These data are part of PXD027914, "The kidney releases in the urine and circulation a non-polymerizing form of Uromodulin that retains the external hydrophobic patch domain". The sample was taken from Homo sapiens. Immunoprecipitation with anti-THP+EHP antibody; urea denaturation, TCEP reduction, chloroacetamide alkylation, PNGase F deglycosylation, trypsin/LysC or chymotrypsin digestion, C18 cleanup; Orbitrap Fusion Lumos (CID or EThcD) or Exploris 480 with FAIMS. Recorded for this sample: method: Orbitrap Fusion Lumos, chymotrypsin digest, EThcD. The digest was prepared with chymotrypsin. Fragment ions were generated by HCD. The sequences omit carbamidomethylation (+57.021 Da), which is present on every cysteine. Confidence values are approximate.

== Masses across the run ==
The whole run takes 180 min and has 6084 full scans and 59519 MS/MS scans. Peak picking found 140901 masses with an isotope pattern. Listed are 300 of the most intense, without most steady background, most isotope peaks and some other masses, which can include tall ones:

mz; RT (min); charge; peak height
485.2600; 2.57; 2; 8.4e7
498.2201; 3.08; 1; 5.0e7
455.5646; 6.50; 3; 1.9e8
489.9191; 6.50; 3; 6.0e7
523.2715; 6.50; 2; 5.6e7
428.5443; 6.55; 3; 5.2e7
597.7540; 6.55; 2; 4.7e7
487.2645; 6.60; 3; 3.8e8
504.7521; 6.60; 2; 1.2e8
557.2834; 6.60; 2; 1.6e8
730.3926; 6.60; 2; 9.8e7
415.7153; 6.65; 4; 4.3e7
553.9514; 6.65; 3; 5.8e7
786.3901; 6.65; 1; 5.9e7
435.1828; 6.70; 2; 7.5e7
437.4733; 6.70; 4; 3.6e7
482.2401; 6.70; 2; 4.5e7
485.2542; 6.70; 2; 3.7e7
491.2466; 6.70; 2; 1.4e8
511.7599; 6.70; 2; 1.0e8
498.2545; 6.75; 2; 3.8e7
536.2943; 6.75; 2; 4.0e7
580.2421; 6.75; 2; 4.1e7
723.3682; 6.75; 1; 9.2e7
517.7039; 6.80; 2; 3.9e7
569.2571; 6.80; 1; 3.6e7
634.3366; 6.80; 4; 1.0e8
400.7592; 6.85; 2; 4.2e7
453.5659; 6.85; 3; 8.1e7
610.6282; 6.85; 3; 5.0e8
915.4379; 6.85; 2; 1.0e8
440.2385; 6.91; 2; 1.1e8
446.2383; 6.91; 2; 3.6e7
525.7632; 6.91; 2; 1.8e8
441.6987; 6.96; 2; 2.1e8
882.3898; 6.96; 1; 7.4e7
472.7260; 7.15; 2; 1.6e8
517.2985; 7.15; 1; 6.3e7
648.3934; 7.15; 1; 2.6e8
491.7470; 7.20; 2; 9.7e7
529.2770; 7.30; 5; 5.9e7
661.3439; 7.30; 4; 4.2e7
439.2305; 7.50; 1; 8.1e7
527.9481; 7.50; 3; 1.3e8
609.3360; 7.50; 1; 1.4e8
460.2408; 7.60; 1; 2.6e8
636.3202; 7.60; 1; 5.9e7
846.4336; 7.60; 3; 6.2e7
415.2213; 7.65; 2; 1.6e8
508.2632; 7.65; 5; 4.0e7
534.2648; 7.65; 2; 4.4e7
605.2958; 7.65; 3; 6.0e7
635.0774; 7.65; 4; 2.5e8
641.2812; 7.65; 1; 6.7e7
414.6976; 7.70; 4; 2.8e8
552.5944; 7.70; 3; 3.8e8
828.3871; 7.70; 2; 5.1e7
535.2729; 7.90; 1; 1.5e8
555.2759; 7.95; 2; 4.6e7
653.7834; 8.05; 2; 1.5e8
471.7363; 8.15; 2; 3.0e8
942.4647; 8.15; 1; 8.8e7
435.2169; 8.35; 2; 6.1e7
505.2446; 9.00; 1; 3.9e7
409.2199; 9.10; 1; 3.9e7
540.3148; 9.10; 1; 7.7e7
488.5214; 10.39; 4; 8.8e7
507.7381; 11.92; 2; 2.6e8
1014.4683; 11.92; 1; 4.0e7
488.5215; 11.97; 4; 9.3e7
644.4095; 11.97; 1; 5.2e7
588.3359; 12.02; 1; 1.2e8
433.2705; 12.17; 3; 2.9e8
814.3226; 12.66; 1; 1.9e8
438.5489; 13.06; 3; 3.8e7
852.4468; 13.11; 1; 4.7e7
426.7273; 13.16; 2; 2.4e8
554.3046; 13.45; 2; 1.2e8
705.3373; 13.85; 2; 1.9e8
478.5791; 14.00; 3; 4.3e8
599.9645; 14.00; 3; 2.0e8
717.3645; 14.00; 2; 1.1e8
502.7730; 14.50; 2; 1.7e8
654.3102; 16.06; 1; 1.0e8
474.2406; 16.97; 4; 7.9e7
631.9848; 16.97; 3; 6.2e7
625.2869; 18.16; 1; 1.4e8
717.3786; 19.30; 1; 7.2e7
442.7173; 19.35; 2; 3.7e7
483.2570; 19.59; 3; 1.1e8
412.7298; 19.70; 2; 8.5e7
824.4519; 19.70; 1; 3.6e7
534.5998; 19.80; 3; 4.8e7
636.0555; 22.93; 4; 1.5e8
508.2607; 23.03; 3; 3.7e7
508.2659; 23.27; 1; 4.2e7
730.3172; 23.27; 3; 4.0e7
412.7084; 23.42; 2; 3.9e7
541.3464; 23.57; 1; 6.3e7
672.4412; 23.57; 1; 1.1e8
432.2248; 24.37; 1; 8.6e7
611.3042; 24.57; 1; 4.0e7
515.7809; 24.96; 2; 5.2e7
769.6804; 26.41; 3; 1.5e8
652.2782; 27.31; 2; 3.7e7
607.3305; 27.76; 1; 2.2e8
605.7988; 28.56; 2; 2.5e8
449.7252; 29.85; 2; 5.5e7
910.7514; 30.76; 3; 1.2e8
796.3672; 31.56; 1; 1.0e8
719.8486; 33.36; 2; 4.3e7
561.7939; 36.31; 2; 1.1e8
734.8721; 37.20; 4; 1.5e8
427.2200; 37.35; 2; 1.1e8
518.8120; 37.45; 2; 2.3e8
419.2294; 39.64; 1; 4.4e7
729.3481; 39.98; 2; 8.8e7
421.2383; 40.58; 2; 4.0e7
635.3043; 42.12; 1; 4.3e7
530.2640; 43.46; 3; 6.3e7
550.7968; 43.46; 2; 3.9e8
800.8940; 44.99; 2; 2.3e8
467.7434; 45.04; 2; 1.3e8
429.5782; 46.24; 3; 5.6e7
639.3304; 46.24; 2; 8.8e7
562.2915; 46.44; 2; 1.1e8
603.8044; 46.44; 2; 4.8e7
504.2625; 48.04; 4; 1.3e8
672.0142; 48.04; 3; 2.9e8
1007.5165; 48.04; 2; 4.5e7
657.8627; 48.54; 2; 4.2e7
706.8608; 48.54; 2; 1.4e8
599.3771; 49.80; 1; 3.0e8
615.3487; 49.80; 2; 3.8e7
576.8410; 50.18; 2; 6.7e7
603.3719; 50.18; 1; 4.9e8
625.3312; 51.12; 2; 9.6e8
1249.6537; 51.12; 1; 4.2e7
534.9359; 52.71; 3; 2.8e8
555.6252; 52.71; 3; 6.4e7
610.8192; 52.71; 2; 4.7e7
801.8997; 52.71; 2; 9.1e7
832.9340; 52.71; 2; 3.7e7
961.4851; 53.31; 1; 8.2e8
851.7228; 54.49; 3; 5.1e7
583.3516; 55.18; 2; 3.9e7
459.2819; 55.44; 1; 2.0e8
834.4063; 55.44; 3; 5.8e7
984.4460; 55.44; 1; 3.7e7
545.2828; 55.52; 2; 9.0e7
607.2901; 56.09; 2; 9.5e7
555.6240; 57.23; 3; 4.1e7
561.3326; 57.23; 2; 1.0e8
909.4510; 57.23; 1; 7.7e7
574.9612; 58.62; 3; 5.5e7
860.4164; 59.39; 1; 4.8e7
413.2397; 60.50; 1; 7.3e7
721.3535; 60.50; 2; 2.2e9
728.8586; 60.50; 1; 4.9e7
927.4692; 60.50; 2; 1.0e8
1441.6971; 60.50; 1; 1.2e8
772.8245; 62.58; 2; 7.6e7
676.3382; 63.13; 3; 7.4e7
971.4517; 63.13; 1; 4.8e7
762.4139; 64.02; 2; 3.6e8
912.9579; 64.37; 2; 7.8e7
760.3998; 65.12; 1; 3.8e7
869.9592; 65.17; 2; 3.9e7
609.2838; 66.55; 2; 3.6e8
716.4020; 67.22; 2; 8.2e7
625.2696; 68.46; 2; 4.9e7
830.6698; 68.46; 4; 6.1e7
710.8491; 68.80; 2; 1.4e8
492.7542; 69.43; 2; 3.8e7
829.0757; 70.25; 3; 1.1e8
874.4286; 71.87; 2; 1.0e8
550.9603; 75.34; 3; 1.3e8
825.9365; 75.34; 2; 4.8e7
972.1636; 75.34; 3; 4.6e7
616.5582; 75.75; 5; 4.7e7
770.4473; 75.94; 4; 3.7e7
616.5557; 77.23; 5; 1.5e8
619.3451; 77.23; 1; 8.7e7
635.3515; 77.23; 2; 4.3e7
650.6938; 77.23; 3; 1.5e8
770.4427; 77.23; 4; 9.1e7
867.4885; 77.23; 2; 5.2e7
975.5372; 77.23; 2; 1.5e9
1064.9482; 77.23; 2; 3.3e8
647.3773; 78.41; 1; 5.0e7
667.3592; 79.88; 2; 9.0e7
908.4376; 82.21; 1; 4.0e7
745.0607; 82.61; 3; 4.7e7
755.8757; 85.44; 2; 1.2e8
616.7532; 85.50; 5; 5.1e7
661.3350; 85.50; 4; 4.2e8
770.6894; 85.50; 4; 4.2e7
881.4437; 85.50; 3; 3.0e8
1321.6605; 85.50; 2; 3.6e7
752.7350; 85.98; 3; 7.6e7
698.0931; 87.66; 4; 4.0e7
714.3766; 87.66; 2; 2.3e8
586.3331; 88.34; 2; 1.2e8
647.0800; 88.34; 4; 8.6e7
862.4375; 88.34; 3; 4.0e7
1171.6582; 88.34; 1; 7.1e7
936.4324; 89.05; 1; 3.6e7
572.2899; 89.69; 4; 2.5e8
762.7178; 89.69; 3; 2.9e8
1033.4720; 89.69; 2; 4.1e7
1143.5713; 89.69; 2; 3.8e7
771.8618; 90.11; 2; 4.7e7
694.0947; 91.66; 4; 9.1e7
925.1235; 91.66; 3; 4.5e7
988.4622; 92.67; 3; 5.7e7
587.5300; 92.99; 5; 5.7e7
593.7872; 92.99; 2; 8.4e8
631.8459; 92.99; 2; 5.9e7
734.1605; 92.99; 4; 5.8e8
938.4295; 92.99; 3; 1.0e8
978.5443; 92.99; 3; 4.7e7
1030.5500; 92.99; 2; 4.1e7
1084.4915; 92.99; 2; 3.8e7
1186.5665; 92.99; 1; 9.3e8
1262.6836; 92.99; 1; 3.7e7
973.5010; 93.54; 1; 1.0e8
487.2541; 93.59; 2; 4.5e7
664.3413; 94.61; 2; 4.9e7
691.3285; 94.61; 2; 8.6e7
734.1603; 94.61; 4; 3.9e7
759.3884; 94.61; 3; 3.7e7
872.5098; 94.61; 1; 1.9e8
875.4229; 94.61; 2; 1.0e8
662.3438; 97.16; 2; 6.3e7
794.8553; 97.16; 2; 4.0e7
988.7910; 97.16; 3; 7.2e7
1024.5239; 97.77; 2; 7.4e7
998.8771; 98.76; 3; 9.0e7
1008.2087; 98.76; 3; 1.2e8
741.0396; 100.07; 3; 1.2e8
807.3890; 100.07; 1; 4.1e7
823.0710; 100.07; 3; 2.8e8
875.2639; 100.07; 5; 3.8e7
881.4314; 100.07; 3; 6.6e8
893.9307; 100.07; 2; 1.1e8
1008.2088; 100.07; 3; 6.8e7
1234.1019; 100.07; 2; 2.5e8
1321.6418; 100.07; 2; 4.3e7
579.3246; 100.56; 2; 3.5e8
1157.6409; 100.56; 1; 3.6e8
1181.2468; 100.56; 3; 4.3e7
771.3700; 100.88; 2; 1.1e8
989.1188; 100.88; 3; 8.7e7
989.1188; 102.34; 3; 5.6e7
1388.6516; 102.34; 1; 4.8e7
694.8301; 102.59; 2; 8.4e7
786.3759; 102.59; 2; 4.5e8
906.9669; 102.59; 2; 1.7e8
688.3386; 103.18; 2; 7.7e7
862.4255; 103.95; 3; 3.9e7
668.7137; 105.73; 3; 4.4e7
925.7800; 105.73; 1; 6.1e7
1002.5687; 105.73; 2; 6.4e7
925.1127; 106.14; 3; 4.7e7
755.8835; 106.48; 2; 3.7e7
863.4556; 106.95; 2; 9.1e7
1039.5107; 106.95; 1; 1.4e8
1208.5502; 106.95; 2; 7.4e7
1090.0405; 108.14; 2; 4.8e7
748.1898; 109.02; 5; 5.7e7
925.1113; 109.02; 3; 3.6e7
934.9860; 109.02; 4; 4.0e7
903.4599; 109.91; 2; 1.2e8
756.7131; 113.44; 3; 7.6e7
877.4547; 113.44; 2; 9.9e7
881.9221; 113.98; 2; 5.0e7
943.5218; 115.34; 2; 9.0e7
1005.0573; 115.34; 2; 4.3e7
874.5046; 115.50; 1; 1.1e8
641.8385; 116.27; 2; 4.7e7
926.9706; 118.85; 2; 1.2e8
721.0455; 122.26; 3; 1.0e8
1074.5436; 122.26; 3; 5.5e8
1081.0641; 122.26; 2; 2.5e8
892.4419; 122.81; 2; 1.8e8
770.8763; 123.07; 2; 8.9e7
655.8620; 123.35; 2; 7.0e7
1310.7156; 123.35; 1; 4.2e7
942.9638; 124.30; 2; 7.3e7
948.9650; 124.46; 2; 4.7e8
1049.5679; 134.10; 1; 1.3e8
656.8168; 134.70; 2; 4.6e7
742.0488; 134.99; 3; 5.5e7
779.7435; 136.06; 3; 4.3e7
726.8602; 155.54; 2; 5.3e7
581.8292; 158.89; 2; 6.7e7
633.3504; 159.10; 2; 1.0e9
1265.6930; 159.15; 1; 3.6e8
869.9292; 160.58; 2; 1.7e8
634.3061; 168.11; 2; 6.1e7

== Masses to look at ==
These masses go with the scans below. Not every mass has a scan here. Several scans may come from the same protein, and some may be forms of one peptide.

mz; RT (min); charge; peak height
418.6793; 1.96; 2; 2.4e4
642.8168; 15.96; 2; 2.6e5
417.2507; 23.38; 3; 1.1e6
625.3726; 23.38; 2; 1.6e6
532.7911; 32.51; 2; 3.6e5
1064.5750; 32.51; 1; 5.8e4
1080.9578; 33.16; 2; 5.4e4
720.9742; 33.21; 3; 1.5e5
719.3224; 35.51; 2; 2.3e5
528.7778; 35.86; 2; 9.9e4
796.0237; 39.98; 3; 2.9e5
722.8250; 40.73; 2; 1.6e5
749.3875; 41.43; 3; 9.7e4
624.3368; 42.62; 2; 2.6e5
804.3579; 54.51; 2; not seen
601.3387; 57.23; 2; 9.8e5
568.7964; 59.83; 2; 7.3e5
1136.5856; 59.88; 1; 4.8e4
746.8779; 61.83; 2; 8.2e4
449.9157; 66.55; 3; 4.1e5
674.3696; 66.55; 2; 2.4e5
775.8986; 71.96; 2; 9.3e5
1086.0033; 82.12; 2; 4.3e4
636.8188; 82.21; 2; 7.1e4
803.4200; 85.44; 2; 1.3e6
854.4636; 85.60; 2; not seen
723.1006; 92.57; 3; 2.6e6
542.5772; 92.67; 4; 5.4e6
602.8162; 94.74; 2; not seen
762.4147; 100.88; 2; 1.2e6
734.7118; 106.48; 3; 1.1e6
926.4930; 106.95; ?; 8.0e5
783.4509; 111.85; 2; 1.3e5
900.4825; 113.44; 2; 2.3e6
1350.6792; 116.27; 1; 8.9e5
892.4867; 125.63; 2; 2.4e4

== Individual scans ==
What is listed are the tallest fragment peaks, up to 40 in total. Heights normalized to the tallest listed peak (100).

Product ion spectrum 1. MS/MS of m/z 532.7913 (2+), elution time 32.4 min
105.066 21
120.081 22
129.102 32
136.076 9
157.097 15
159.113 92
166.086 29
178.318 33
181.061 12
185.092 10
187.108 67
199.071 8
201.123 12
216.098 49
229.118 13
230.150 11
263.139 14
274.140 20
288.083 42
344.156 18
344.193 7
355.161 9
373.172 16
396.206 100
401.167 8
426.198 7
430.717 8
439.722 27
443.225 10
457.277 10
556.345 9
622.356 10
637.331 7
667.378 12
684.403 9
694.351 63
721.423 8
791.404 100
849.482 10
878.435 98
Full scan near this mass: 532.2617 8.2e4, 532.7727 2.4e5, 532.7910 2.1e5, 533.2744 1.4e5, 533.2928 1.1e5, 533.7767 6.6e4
Call: SQQVNTKIF
Confidence in the match: very strong
Fragment assignments: immonium F 120.081, y1 166.086, b2-NH3 199.071, b2 216.098, b3 344.156, b4-NH3 426.198, b4 443.225, y5 622.356, y6 721.423, y7 849.482

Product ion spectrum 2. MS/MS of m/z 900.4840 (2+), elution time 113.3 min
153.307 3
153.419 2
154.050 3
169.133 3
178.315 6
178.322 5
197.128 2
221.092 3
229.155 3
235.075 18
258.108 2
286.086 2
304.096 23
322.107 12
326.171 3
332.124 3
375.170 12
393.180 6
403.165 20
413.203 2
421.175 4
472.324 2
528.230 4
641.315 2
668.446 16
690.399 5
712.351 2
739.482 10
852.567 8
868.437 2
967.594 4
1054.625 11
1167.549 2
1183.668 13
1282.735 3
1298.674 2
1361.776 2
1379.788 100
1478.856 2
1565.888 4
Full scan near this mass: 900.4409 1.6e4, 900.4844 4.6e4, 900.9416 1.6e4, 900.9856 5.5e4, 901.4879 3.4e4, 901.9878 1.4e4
Call: SM(+15.99)SVPVESDIAPVARLL
Confidence in the match: very strong
Fragment assignments: int. VP-CO 169.133, int. VP 197.128, b2 235.075, b3-CH4SO 258.108, b3-H2O 304.096, b3 322.107, int. PVE 326.171, a4 393.180, b4-H2O 403.165, int. PVES 413.203, b4 421.175, y4 472.324, int. PVESD 528.230, int. PVESDI 641.315, y6 668.446, y13^2 690.399, y7 739.482, y8 852.567, y9 967.594, y10 1054.625, y11 1183.668, y12 1282.735, y13-H2O 1361.776, y13 1379.788, y14 1478.856, y15 1565.888

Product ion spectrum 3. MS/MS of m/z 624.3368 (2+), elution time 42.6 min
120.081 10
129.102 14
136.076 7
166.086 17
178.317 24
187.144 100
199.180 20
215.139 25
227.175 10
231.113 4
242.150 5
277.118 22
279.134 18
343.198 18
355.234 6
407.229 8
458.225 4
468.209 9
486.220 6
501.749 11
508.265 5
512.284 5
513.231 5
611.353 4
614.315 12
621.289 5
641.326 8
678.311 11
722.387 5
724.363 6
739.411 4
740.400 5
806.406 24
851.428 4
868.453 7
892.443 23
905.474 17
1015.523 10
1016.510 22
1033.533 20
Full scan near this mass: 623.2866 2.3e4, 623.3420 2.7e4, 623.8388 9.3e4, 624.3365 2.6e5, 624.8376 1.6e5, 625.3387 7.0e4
Call: TIQVKGPTQEF
Confidence in the match: very strong
Fragment assignments: immonium F 120.081, y1 166.086, a2 187.144, b2 215.139, int. IQ 242.150, y2-H2O 277.118, b3 343.198, y9-H2O^2 508.265, y5 621.289, y6 678.311, y7 806.406, y8 905.474, y9-H2O 1015.523, y9-NH3 1016.510, y9 1033.533

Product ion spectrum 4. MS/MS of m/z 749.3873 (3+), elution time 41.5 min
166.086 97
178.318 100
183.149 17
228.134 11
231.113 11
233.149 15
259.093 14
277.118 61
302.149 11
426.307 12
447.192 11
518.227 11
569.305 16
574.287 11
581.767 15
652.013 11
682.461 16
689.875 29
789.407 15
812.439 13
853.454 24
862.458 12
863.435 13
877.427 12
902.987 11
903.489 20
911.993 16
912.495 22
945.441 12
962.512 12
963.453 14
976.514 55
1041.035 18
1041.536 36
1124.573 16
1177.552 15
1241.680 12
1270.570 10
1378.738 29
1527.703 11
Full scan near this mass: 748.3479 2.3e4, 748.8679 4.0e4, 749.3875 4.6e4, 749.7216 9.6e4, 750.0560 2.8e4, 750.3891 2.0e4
Call: KVVVQKGSGGTAEHPFTVEEF
Confidence in the match: strong
Fragment assignments: y1 166.086, int. VQ 228.134, int. EE 259.093, y2-H2O 277.118, b4 426.307, int. PFTVE 574.287, b6 682.461, b14^2 689.875, b17-H2O^2 853.454, b17^2 862.458, b18-H2O^2 902.987, b18-H2O^2+i 903.489, b18^2 911.993, b18^2+i 912.495, b19^2 976.514, b20^2 1041.035, b20^2+i 1041.536, b13 1241.680, b14 1378.738

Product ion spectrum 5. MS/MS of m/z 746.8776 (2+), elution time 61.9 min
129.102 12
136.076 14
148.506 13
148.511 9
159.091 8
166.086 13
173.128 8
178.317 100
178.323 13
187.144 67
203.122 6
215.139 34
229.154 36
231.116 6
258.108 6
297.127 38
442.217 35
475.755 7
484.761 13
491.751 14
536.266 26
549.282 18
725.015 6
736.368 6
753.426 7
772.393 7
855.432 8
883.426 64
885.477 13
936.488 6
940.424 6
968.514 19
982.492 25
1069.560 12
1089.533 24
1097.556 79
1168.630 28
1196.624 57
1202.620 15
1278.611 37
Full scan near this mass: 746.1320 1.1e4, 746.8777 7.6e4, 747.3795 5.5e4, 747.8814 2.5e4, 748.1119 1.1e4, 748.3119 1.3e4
Call: TLPRSPTSQEVMF
Confidence in the match: very strong
Fragment assignments: y1 166.086, a2 187.144, int. VM-CO 203.122, b2 215.139, int. VM 231.116, int. QE 258.108, y2 297.127, b9-H2O^2 475.755, b9^2 484.761, b10^2 549.282, b7 753.426, b9 968.514, a10 1069.560, b10 1097.556, a11 1168.630, b11 1196.624, y11 1278.611

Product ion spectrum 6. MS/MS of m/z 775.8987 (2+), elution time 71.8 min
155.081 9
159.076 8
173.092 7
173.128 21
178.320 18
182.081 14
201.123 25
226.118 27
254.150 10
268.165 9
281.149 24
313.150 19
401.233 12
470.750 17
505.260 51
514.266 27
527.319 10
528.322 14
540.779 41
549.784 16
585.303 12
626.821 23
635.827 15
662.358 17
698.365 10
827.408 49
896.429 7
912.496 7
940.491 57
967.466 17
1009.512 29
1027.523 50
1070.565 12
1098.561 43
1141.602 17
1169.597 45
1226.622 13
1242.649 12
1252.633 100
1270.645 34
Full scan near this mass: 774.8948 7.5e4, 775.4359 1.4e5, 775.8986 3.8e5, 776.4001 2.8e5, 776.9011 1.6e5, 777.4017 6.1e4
Call: LMRPEAELSAATVY
Confidence in the match: very strong
Fragment assignments: int. AT-H2O 155.081, int. SA 159.076, int. AT 173.092, int. LS-CO 173.128, y1 182.081, int. LS 201.123, y2 281.149, b3 401.233, b8^2 470.750, b9-H2O^2 505.260, b9^2 514.266, b10-H2O^2 540.779, b10^2 549.784, b11^2 585.303, b12-H2O^2 626.821, b12^2 635.827, b6 698.365, b7 827.408, a8 912.496, b8 940.491, b9-H2O 1009.512, b9 1027.523, a10 1070.565, b10 1098.561, a11 1141.602, b11 1169.597, a12 1242.649, b12-H2O 1252.633, b12 1270.645

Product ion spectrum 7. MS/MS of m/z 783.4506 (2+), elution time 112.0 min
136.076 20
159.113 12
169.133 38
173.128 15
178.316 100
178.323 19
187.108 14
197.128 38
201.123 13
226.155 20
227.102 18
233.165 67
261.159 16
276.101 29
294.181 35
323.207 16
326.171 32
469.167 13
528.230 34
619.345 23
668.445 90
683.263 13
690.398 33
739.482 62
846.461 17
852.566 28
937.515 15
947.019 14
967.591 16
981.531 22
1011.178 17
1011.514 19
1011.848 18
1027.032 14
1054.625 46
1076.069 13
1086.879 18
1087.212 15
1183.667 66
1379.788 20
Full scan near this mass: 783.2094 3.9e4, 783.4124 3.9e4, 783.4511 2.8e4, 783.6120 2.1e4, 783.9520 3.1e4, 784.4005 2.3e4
Compared with scan 2, the neutral mass is about 234.07 Da lighter. The peaks in common include that scan's y6, y7, y8, y9, y10, y11, y13 and y13^2. Shifted by that mass: that scan's b4 to 187.108 (b2 here).
Call: SVPVESDIAPVARLL
Confidence in the match: very strong
Fragment assignments: a2 159.113, b2 187.108, int. PVE 326.171, int. PVESD 528.230, y6 668.445, y13^2 690.398, y7 739.482, y8 852.566, y9 967.591, y10 1054.625, y11 1183.667, y13 1379.788

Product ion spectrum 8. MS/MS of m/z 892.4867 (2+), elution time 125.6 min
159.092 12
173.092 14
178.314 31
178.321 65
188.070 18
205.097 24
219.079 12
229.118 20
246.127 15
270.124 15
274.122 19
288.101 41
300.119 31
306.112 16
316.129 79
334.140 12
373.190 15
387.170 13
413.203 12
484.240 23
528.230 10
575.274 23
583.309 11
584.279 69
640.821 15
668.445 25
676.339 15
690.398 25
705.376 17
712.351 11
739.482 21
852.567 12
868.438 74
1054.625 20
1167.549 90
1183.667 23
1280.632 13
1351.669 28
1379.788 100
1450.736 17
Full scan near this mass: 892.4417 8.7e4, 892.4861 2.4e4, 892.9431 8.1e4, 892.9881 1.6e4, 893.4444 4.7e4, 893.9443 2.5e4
Against scan 2, the neutral mass is about 15.99 Da lighter. Recurring here: that scan's y6, y7, y8, y10, y11, y13 and y13^2. Shifted by that mass: that scan's b2 to 219.079, b3 to 306.112.
Call: SMSVPVESDIAPVARLL
Confidence in the match: very strong
Fragment assignments: b2 219.079, b3-H2O 288.101, b3 306.112, b4-H2O 387.170, int. PVES 413.203, int. PVESD 528.230, y6 668.445, y13^2 690.398, y7 739.482, y8 852.567, y10 1054.625, y11 1183.667, y13 1379.788

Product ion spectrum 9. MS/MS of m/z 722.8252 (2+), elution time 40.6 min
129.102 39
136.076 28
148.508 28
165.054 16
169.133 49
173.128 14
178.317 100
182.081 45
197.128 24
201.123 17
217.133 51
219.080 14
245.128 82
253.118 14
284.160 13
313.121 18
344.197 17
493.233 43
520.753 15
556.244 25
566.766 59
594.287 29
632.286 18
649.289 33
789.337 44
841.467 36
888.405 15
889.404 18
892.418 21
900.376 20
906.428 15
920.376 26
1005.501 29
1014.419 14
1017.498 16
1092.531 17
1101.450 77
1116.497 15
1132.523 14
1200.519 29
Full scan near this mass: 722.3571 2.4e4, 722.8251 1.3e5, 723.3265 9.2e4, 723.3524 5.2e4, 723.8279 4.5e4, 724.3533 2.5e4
Call: FPVSNTNEKDMY
Confidence in the match: very strong
Fragment assignments: immonium Y 136.076, int. PV-CO 169.133, y1 182.081, int. PV 197.128, a2 217.133, b2 245.128, int. PVS 284.160, y2 313.121, b3 344.197, y4 556.244, b10^2 566.766, b11^2 632.286, y11^2 649.289, b8 889.404, y7 900.376, y8 1014.419, b9 1017.498, y9 1101.450, b10 1132.523, y10 1200.519

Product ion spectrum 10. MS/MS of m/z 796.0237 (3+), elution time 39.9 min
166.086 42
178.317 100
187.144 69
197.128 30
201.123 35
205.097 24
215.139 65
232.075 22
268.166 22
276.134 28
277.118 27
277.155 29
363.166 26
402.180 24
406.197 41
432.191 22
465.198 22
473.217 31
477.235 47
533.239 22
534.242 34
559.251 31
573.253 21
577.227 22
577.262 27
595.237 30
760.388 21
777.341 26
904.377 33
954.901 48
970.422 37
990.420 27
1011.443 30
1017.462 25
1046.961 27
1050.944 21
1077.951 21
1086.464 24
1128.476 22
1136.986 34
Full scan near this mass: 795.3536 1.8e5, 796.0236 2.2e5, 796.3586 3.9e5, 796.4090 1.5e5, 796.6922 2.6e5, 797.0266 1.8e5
Call: ITANEANHNSN(+0.98)TTTDEHGLAQF
Confidence in the match: very weak
Next best: ITAN(+0.98)EANHNSNTTTDEHGLAQF (very weak); ITANEAN(+0.98)HNSNTTTDEHGLAQF (very weak); ITANEANHN(+0.98)SNTTTDEHGLAQF (very weak)
These differ only in where the modification sits.
Fragment assignments (top candidate): y1 166.086, a2 187.144, b2-H2O 197.128, b2 215.139, b3-H2O 268.166, y2-H2O 276.134, y2-NH3 277.118, b18^2 954.901, b19^2 1011.443, y9 1017.462, b20^2 1046.961, y19^2 1050.944, y20-NH3^2 1077.951, y20^2 1086.464, y21-NH3^2 1128.476, y21^2 1136.986

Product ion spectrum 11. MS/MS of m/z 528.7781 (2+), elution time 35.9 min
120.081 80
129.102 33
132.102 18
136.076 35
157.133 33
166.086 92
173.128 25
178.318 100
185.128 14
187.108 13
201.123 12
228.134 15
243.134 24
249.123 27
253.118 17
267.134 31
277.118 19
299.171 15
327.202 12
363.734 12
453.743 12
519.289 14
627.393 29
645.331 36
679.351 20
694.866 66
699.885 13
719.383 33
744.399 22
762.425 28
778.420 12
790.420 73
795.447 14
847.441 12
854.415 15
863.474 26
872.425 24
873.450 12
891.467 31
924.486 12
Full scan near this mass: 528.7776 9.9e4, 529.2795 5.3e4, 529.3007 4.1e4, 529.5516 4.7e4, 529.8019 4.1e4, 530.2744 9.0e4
Call: ALSRYGAATF
Confidence in the match: strong
Fragment assignments: immonium F 120.081, immonium Y 136.076, a2 157.133, y1 166.086, int. LS-CO 173.128, b2 185.128, int. LS 201.123, y2-H2O 249.123, y2 267.134, b7 719.383, a8 762.425, b8 790.420, y8-H2O 854.415, a9 863.474, y8 872.425, b9-H2O 873.450, b9 891.467

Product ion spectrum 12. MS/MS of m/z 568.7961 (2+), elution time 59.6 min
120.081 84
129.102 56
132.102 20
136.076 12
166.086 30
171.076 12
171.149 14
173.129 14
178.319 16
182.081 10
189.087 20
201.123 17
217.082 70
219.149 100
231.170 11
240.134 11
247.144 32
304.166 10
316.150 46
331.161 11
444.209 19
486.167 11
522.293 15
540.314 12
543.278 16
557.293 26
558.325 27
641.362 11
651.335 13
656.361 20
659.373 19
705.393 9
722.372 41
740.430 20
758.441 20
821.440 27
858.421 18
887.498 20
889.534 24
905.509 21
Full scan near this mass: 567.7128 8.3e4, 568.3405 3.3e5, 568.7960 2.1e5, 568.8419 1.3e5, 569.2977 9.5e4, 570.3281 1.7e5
Call: TDVVAEKDLF
Confidence in the match: very strong
Fragment assignments: immonium F 120.081, y1 166.086, a2 189.087, b2 217.082, b3 316.150, int. AEKD 444.209, y4 522.293, y5 651.335, y6 722.372, y7 821.440, b8 858.421

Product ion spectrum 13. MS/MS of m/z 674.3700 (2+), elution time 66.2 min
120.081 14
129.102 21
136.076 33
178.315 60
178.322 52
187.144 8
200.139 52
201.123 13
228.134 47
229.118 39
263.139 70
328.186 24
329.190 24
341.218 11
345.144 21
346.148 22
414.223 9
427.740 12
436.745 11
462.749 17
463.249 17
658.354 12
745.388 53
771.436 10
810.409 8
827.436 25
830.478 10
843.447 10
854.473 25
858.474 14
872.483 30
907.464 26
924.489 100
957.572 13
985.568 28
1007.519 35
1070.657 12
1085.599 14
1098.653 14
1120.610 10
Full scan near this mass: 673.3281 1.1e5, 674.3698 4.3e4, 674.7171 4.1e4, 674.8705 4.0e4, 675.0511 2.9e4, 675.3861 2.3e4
Call: NILPKKDEFPF
Confidence in the match: strong
Fragment assignments: immonium F 120.081, a2 200.139, b2 228.134, y2 263.139, b3 341.218, int. PKKDEF 745.388, y8 1007.519, b9 1085.599, y9 1120.610

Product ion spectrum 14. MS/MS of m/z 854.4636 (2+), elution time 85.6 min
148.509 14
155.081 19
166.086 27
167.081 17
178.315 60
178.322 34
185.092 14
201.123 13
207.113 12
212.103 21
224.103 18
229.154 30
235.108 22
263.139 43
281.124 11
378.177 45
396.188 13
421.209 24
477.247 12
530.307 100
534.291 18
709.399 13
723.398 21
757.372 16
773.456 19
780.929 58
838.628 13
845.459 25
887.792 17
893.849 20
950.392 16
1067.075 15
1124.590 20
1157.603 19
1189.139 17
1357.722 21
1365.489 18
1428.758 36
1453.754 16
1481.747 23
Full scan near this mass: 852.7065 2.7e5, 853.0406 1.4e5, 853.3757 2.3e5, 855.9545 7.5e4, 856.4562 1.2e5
Call: SFVTVDSNLRRGIPF
Confidence in the match: strong
Fragment assignments: y1 166.086, a2 207.113, b2 235.108, y2 263.139, y9^2 530.307, b5 534.291, b13^2 723.398, p-H2O^2 845.459, y10-NH3 1157.603, y12-NH3 1357.722, b13-NH3 1428.758

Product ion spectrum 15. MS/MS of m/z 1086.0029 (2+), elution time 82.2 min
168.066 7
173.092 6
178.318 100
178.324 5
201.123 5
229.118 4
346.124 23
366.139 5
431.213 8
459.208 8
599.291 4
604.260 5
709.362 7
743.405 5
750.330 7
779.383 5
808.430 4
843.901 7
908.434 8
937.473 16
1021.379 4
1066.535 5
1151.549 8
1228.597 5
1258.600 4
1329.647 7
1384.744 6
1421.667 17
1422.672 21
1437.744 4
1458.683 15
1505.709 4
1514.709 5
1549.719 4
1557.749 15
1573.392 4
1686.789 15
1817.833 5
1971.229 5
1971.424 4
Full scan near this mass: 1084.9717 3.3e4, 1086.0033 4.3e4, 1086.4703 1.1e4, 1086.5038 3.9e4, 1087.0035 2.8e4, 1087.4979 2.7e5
Call: TEDIYQPRAPSAEVEMTAY
Confidence in the match: very strong
Fragment assignments: b3 346.124, a4 431.213, b4 459.208, b5-H2O 604.260, b6 750.330, b14^2 779.383, b15^2 843.901, b11 1258.600, b12 1329.647, y13 1421.667, y13+i 1422.672, b13 1458.683, y14 1549.719, b14 1557.749, b15 1686.789, b16 1817.833

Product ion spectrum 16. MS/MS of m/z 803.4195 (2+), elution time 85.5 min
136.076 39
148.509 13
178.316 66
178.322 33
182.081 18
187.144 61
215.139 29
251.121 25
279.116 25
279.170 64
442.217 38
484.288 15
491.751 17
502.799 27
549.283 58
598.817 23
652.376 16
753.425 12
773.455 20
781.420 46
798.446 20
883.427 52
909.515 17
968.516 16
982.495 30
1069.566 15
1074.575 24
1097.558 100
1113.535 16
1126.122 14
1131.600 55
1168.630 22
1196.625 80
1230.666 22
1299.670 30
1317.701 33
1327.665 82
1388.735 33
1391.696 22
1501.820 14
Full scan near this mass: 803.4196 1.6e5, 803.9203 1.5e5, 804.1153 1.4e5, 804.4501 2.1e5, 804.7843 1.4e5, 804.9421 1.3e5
Against scan 5, this peptide measures about 113.08 Da heavier. Recurring here: that scan's b2, b7, b9, b10, b10^2 and b11. Moved by the same mass: that scan's y1 to 279.170 (y2 here), y11 to 1391.696 (y12 here).
Call: TLPRSPTSQEVMFL
Confidence in the match: very strong
Fragment assignments: a2 187.144, b2 215.139, int. MF-CO 251.121, int. MF 279.116, y2 279.170, b10^2 549.283, b11^2 598.817, b6 652.376, b7 753.425, b9 968.516, a10 1069.566, b10 1097.558, a11 1168.630, b11 1196.625, a12 1299.670, b12 1327.665, y12 1391.696
Further peaks fit a co-eluting peptide: RVDLPAEKLASVSVSRTPDGSLL/3 at m/z 804.12, with b4 484.288, b7 781.420, b8 909.515, y11 1131.600, y12 1230.666, y13 1317.701, y14 1388.735, y15 1501.820

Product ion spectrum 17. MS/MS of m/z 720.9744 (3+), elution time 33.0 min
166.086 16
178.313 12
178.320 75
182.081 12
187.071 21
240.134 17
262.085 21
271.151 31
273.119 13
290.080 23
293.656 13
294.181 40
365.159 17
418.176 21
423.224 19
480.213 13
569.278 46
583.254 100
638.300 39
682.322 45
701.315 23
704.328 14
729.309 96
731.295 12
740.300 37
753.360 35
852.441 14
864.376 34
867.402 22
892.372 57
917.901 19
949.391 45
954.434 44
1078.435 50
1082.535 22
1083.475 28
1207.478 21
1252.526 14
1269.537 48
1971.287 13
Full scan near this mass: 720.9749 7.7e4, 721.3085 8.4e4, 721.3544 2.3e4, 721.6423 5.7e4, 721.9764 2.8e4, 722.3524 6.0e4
Call: RNPSNCYGEESNAVCEKF
Confidence in the match: very strong
Fragment assignments: y1 166.086, int. GE 187.071, int. CE-CO 262.085, b2 271.151, int. SNA 273.119, int. CE 290.080, y2 294.181, b6^2 365.159, int. CEK 418.176, y3 423.224, b5 569.278, y4 583.254, y5 682.322, a6 701.315, b6 729.309, b13-H2O^2 731.295, b13^2 740.300, y6 753.360, a7 864.376, y7 867.402, b7 892.372, b8 949.391, y8 954.434, b9 1078.435, y9 1083.475, b10 1207.478, y11 1269.537

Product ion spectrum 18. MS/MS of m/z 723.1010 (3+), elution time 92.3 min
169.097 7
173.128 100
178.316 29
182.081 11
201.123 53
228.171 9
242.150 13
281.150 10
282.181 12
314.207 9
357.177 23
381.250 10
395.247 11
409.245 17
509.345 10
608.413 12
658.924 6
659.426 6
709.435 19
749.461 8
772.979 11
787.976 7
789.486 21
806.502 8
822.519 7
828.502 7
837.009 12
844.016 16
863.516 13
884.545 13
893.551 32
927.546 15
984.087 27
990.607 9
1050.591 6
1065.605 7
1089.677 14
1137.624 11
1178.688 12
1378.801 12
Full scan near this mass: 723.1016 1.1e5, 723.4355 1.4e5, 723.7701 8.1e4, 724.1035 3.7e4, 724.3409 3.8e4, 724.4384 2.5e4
Call: TVLQDIPVRDLKPAIVKVY
Confidence in the match: very strong
Fragment assignments: int. PA 169.097, a2 173.128, y1 182.081, b2 201.123, int. VK 228.171, int. LQ 242.150, y2 281.150, int. PAI 282.181, b3 314.207, int. LQD 357.177, int. PAIV 381.250, y7^2 395.247, y3 409.245, int. PAIVK 509.345, int. PAIVKV 608.413, int. PVRDLK 709.435, y13^2 749.461, y7 789.486, y15^2 863.516, y16^2 927.546, y17^2 984.087, b10 1137.624, b12 1378.801

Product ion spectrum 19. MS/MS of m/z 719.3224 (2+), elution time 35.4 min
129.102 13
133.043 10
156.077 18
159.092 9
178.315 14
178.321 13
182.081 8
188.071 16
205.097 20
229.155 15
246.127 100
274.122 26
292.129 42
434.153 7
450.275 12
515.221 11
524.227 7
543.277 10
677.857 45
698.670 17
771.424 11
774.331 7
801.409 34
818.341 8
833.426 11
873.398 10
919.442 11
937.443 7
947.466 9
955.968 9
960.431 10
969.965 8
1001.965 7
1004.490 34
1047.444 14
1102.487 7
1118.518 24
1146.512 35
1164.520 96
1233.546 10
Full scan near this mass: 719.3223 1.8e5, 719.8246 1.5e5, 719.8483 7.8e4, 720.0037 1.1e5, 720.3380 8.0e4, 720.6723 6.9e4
Call: CICGNGRQTVSW
Confidence in the match: very strong
Fragment assignments: a1 133.043, immonium W 159.092, y1 205.097, a2 246.127, b2 274.122, y2 292.129, b3 434.153, b9-H2O^2 515.221, b9^2 524.227, b7 818.341, y7 833.426, y8 947.466, y9 1004.490, b9 1047.444, a10 1118.518, b10 1146.512, y10 1164.520, b11 1233.546

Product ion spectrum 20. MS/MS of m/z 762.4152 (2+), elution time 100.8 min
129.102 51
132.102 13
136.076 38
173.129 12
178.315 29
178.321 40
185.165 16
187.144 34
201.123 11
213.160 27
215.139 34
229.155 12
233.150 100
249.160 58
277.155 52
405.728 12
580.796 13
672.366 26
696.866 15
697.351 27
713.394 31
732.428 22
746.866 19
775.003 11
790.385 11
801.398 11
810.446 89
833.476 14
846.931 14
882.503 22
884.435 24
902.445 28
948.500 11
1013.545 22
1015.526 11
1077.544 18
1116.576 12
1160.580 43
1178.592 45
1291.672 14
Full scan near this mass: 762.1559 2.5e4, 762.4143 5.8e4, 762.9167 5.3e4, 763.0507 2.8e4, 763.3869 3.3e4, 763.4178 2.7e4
Call: IYLDKVTN(+0.98)ETLTL
Confidence in the match: very strong
Fragment assignments: y1 132.102, immonium Y 136.076, int. VT-CO 173.129, int. VT 201.123, y2-H2O 215.139, y2 233.150, a2 249.160, b2 277.155, b10-H2O^2 580.796, b12^2 696.866, b6 732.428, b7 833.476, b8 948.500, b9 1077.544, y10-H2O 1116.576, b10-H2O 1160.580, b10 1178.592, b11 1291.672

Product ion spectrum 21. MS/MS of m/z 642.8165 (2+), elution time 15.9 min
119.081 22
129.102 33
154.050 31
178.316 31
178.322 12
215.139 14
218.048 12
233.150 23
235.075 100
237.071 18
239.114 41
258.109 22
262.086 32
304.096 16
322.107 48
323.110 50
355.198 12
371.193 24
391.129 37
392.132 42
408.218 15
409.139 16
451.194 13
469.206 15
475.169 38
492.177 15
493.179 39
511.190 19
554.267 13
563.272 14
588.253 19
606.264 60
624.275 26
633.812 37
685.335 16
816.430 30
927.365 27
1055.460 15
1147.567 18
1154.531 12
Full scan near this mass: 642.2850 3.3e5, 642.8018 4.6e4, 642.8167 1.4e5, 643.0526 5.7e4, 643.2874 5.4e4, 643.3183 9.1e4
Call: HTETPEKGCLL
Confidence in the match: strong
Fragment assignments: b2 239.114, b4-H2O 451.194, b4 469.206, p-H2O^2 633.812, y7 816.430, y10 1147.567

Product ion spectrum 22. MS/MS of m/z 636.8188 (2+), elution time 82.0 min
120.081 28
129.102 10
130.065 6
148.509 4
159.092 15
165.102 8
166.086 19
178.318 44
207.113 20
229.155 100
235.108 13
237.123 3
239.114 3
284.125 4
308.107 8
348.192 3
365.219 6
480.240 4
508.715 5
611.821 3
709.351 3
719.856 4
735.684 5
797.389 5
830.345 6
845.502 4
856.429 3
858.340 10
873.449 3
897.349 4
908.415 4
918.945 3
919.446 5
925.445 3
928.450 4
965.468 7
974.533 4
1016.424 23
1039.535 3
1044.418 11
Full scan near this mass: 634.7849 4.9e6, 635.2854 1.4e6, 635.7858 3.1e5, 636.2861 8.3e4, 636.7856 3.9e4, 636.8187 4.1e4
Call: SFLQDM(+15.99)GLKAF
Confidence in the match: very strong
Fragment assignments: immonium F 120.081, y1 166.086, a2 207.113, b2 235.108, y2 237.123, b3 348.192, y3 365.219, y7 797.389, b8 908.415, y8 925.445, y9-CH4SO 974.533

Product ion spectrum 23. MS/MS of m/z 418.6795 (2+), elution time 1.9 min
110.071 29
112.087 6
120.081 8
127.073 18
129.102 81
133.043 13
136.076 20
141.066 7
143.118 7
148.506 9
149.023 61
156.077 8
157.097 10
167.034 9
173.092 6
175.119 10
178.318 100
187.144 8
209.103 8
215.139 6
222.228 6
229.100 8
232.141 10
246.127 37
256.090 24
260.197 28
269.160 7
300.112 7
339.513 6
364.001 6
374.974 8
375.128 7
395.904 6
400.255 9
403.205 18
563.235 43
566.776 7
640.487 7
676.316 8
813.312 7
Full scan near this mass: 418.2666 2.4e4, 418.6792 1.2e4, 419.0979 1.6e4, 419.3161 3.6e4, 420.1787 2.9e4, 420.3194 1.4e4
Against scan 19, this peptide measures about 601.29 Da lighter. Moved by the same mass: scan 19's y7 to 232.141 (y2 here), y9 to 403.205 (y4 here), y10 to 563.235 (y5 here).
Call: CICGNGR
Confidence in the match: very strong
Fragment assignments: immonium R-NH3 112.087, a1 133.043, y1 175.119, y2 232.141, a2 246.127, y4 403.205, y5 563.235, y6 676.316

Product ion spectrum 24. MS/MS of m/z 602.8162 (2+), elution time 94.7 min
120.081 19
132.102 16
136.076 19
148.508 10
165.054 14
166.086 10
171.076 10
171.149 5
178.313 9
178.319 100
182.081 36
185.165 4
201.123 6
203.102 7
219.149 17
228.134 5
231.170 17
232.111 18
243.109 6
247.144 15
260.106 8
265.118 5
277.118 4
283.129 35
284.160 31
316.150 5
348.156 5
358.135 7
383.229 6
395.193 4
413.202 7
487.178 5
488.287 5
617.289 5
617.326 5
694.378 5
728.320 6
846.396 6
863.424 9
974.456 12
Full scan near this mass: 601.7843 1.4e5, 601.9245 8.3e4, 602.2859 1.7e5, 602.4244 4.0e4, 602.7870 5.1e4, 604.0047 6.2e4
Call: VFLGAEDGGQVL
Confidence in the match: very strong
Fragment assignments: immonium F 120.081, y1 132.102, a2 219.149, y2 231.170, int. GGQ 243.109, b2 247.144, int. DGGQ 358.135, b5 488.287, b6 617.326, b9 846.396, b10 974.456

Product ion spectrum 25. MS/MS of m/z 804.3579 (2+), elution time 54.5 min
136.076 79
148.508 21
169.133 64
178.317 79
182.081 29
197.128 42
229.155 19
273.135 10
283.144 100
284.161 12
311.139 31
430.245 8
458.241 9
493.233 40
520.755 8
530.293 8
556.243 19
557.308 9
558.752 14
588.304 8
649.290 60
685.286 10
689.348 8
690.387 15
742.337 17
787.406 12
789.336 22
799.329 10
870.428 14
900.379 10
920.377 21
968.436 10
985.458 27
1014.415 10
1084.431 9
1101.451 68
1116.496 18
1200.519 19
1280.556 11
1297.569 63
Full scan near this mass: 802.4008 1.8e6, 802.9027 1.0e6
Against scan 9, this peptide measures about 163.07 Da heavier. Recurring here: scan 9's y1, y4, y7, y8, y9, y10 and y11^2.
Call: YFPVSNTNEKDMY
Confidence in the match: very strong
Fragment assignments: immonium Y 136.076, int. PV-CO 169.133, y1 182.081, int. PV 197.128, a2 283.144, int. PVS 284.161, b2 311.139, y4 556.243, y11^2 649.290, y5 685.286, y6 799.329, y7 900.379, y8 1014.415, y9-NH3 1084.431, y9 1101.451, y10 1200.519, y11-NH3 1280.556, y11 1297.569

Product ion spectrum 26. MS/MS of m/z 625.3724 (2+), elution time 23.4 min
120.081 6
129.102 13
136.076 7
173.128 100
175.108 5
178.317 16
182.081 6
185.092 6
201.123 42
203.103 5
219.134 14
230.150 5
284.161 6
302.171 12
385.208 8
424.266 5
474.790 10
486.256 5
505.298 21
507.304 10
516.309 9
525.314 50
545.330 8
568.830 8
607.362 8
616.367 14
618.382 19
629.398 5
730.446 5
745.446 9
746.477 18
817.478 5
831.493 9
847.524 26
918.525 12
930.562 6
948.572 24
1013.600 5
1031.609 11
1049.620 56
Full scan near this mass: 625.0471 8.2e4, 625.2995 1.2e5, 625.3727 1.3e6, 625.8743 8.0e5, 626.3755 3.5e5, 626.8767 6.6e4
Call: SITTTKIKGTSL
Confidence in the match: very strong
Fragment assignments: a2 173.128, int. TT-CO 175.108, int. TT-H2O 185.092, b2 201.123, int. TT 203.103, y2 219.134, int. TK 230.150, b3-H2O 284.161, b3 302.171, b4-H2O 385.208, y8^2 424.266, y9^2 474.790, b5-H2O 486.256, y5 505.298, b10-H2O^2 507.304, b10^2 516.309, y10^2 525.314, p-H2O^2 616.367, y6 618.382, b7 745.446, y7 746.477, y8 847.524, b9 930.562, y9 948.572, b10-H2O 1013.600, b10 1031.609, y10 1049.620

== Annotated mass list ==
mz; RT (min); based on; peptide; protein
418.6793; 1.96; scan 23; CICGNGR; A2M of Bos taurus, a contaminant
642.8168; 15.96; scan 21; HTETPEKGCLL; A2M of Bos taurus, a contaminant
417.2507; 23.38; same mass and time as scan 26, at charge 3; SITTTKIKGTSL; A2M of Bos taurus, a contaminant
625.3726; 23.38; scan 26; SITTTKIKGTSL; A2M of Bos taurus, a contaminant
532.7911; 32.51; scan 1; SQQVNTKIF; A2M of Bos taurus, a contaminant
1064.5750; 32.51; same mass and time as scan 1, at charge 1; SQQVNTKIF; A2M of Bos taurus, a contaminant
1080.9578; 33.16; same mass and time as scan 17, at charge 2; RNPSNCYGEESNAVCEKF; A2M of Bos taurus, a contaminant
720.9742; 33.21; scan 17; RNPSNCYGEESNAVCEKF; A2M of Bos taurus, a contaminant
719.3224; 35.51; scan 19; CICGNGRQTVSW; A2M of Bos taurus, a contaminant
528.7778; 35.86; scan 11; ALSRYGAATF; A2M of Bos taurus, a contaminant
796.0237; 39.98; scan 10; ITANEANHNSN(+0.98)TTTDEHGLAQF (site uncertain); A2M of Bos taurus, a contaminant
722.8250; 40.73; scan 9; FPVSNTNEKDMY; A2M of Bos taurus, a contaminant
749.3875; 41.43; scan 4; KVVVQKGSGGTAEHPFTVEEF; A2M of Bos taurus, a contaminant
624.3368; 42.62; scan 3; TIQVKGPTQEF; A2M of Bos taurus, a contaminant
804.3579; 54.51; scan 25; YFPVSNTNEKDMY; A2M of Bos taurus, a contaminant
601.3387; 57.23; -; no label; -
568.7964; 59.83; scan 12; TDVVAEKDLF; A2M of Bos taurus, a contaminant
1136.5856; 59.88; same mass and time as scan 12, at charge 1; TDVVAEKDLF; A2M of Bos taurus, a contaminant
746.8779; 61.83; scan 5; TLPRSPTSQEVMF; A2M of Bos taurus, a contaminant
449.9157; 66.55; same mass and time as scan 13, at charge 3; NILPKKDEFPF; A2M of Bos taurus, a contaminant
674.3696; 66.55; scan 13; NILPKKDEFPF; A2M of Bos taurus, a contaminant
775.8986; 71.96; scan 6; LMRPEAELSAATVY; A2M of Bos taurus, a contaminant
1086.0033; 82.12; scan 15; TEDIYQPRAPSAEVEMTAY; A2M of Bos taurus, a contaminant
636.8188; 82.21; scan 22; SFLQDM(+15.99)GLKAF; A2M of Bos taurus, a contaminant
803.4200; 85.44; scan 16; TLPRSPTSQEVMFL; A2M of Bos taurus, a contaminant
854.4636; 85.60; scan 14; SFVTVDSNLRRGIPF; A2M of Bos taurus, a contaminant
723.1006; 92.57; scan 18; TVLQDIPVRDLKPAIVKVY; A2M of Bos taurus, a contaminant
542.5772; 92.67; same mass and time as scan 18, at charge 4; TVLQDIPVRDLKPAIVKVY; A2M of Bos taurus, a contaminant
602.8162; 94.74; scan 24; VFLGAEDGGQVL; A2M of Bos taurus, a contaminant
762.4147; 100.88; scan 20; IYLDKVTN(+0.98)ETLTL; A2M of Bos taurus, a contaminant
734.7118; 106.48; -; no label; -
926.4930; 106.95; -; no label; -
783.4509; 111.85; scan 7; SVPVESDIAPVARLL; A2M of Bos taurus, a contaminant
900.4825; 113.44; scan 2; SM(+15.99)SVPVESDIAPVARLL; A2M of Bos taurus, a contaminant
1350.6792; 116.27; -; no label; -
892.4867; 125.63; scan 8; SMSVPVESDIAPVARLL; A2M of Bos taurus, a contaminant

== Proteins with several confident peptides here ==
- Scans 1, 2, 3, 4, 5, 6, 7, 8, 9, 10, 11, 12, 13, 14, 15, 16, 17, 18, 19, 20, 21, 22, 23, 24, 25 and 26: 25 peptides of Alpha-2-macroglobulin (A2M, Q7SIH1, Bos taurus), a common contaminant. These scans cover residues 40-50, 75-84, 90-114, 204-224, 273-290, 301-309, 351-365, 386-419, 525-541, 606-619, 657-680, 848-859, 928-939, 1230-1248, 1297-1306, 1368-1378, 1453-1465 and 1468-1486 of its 1510 residues.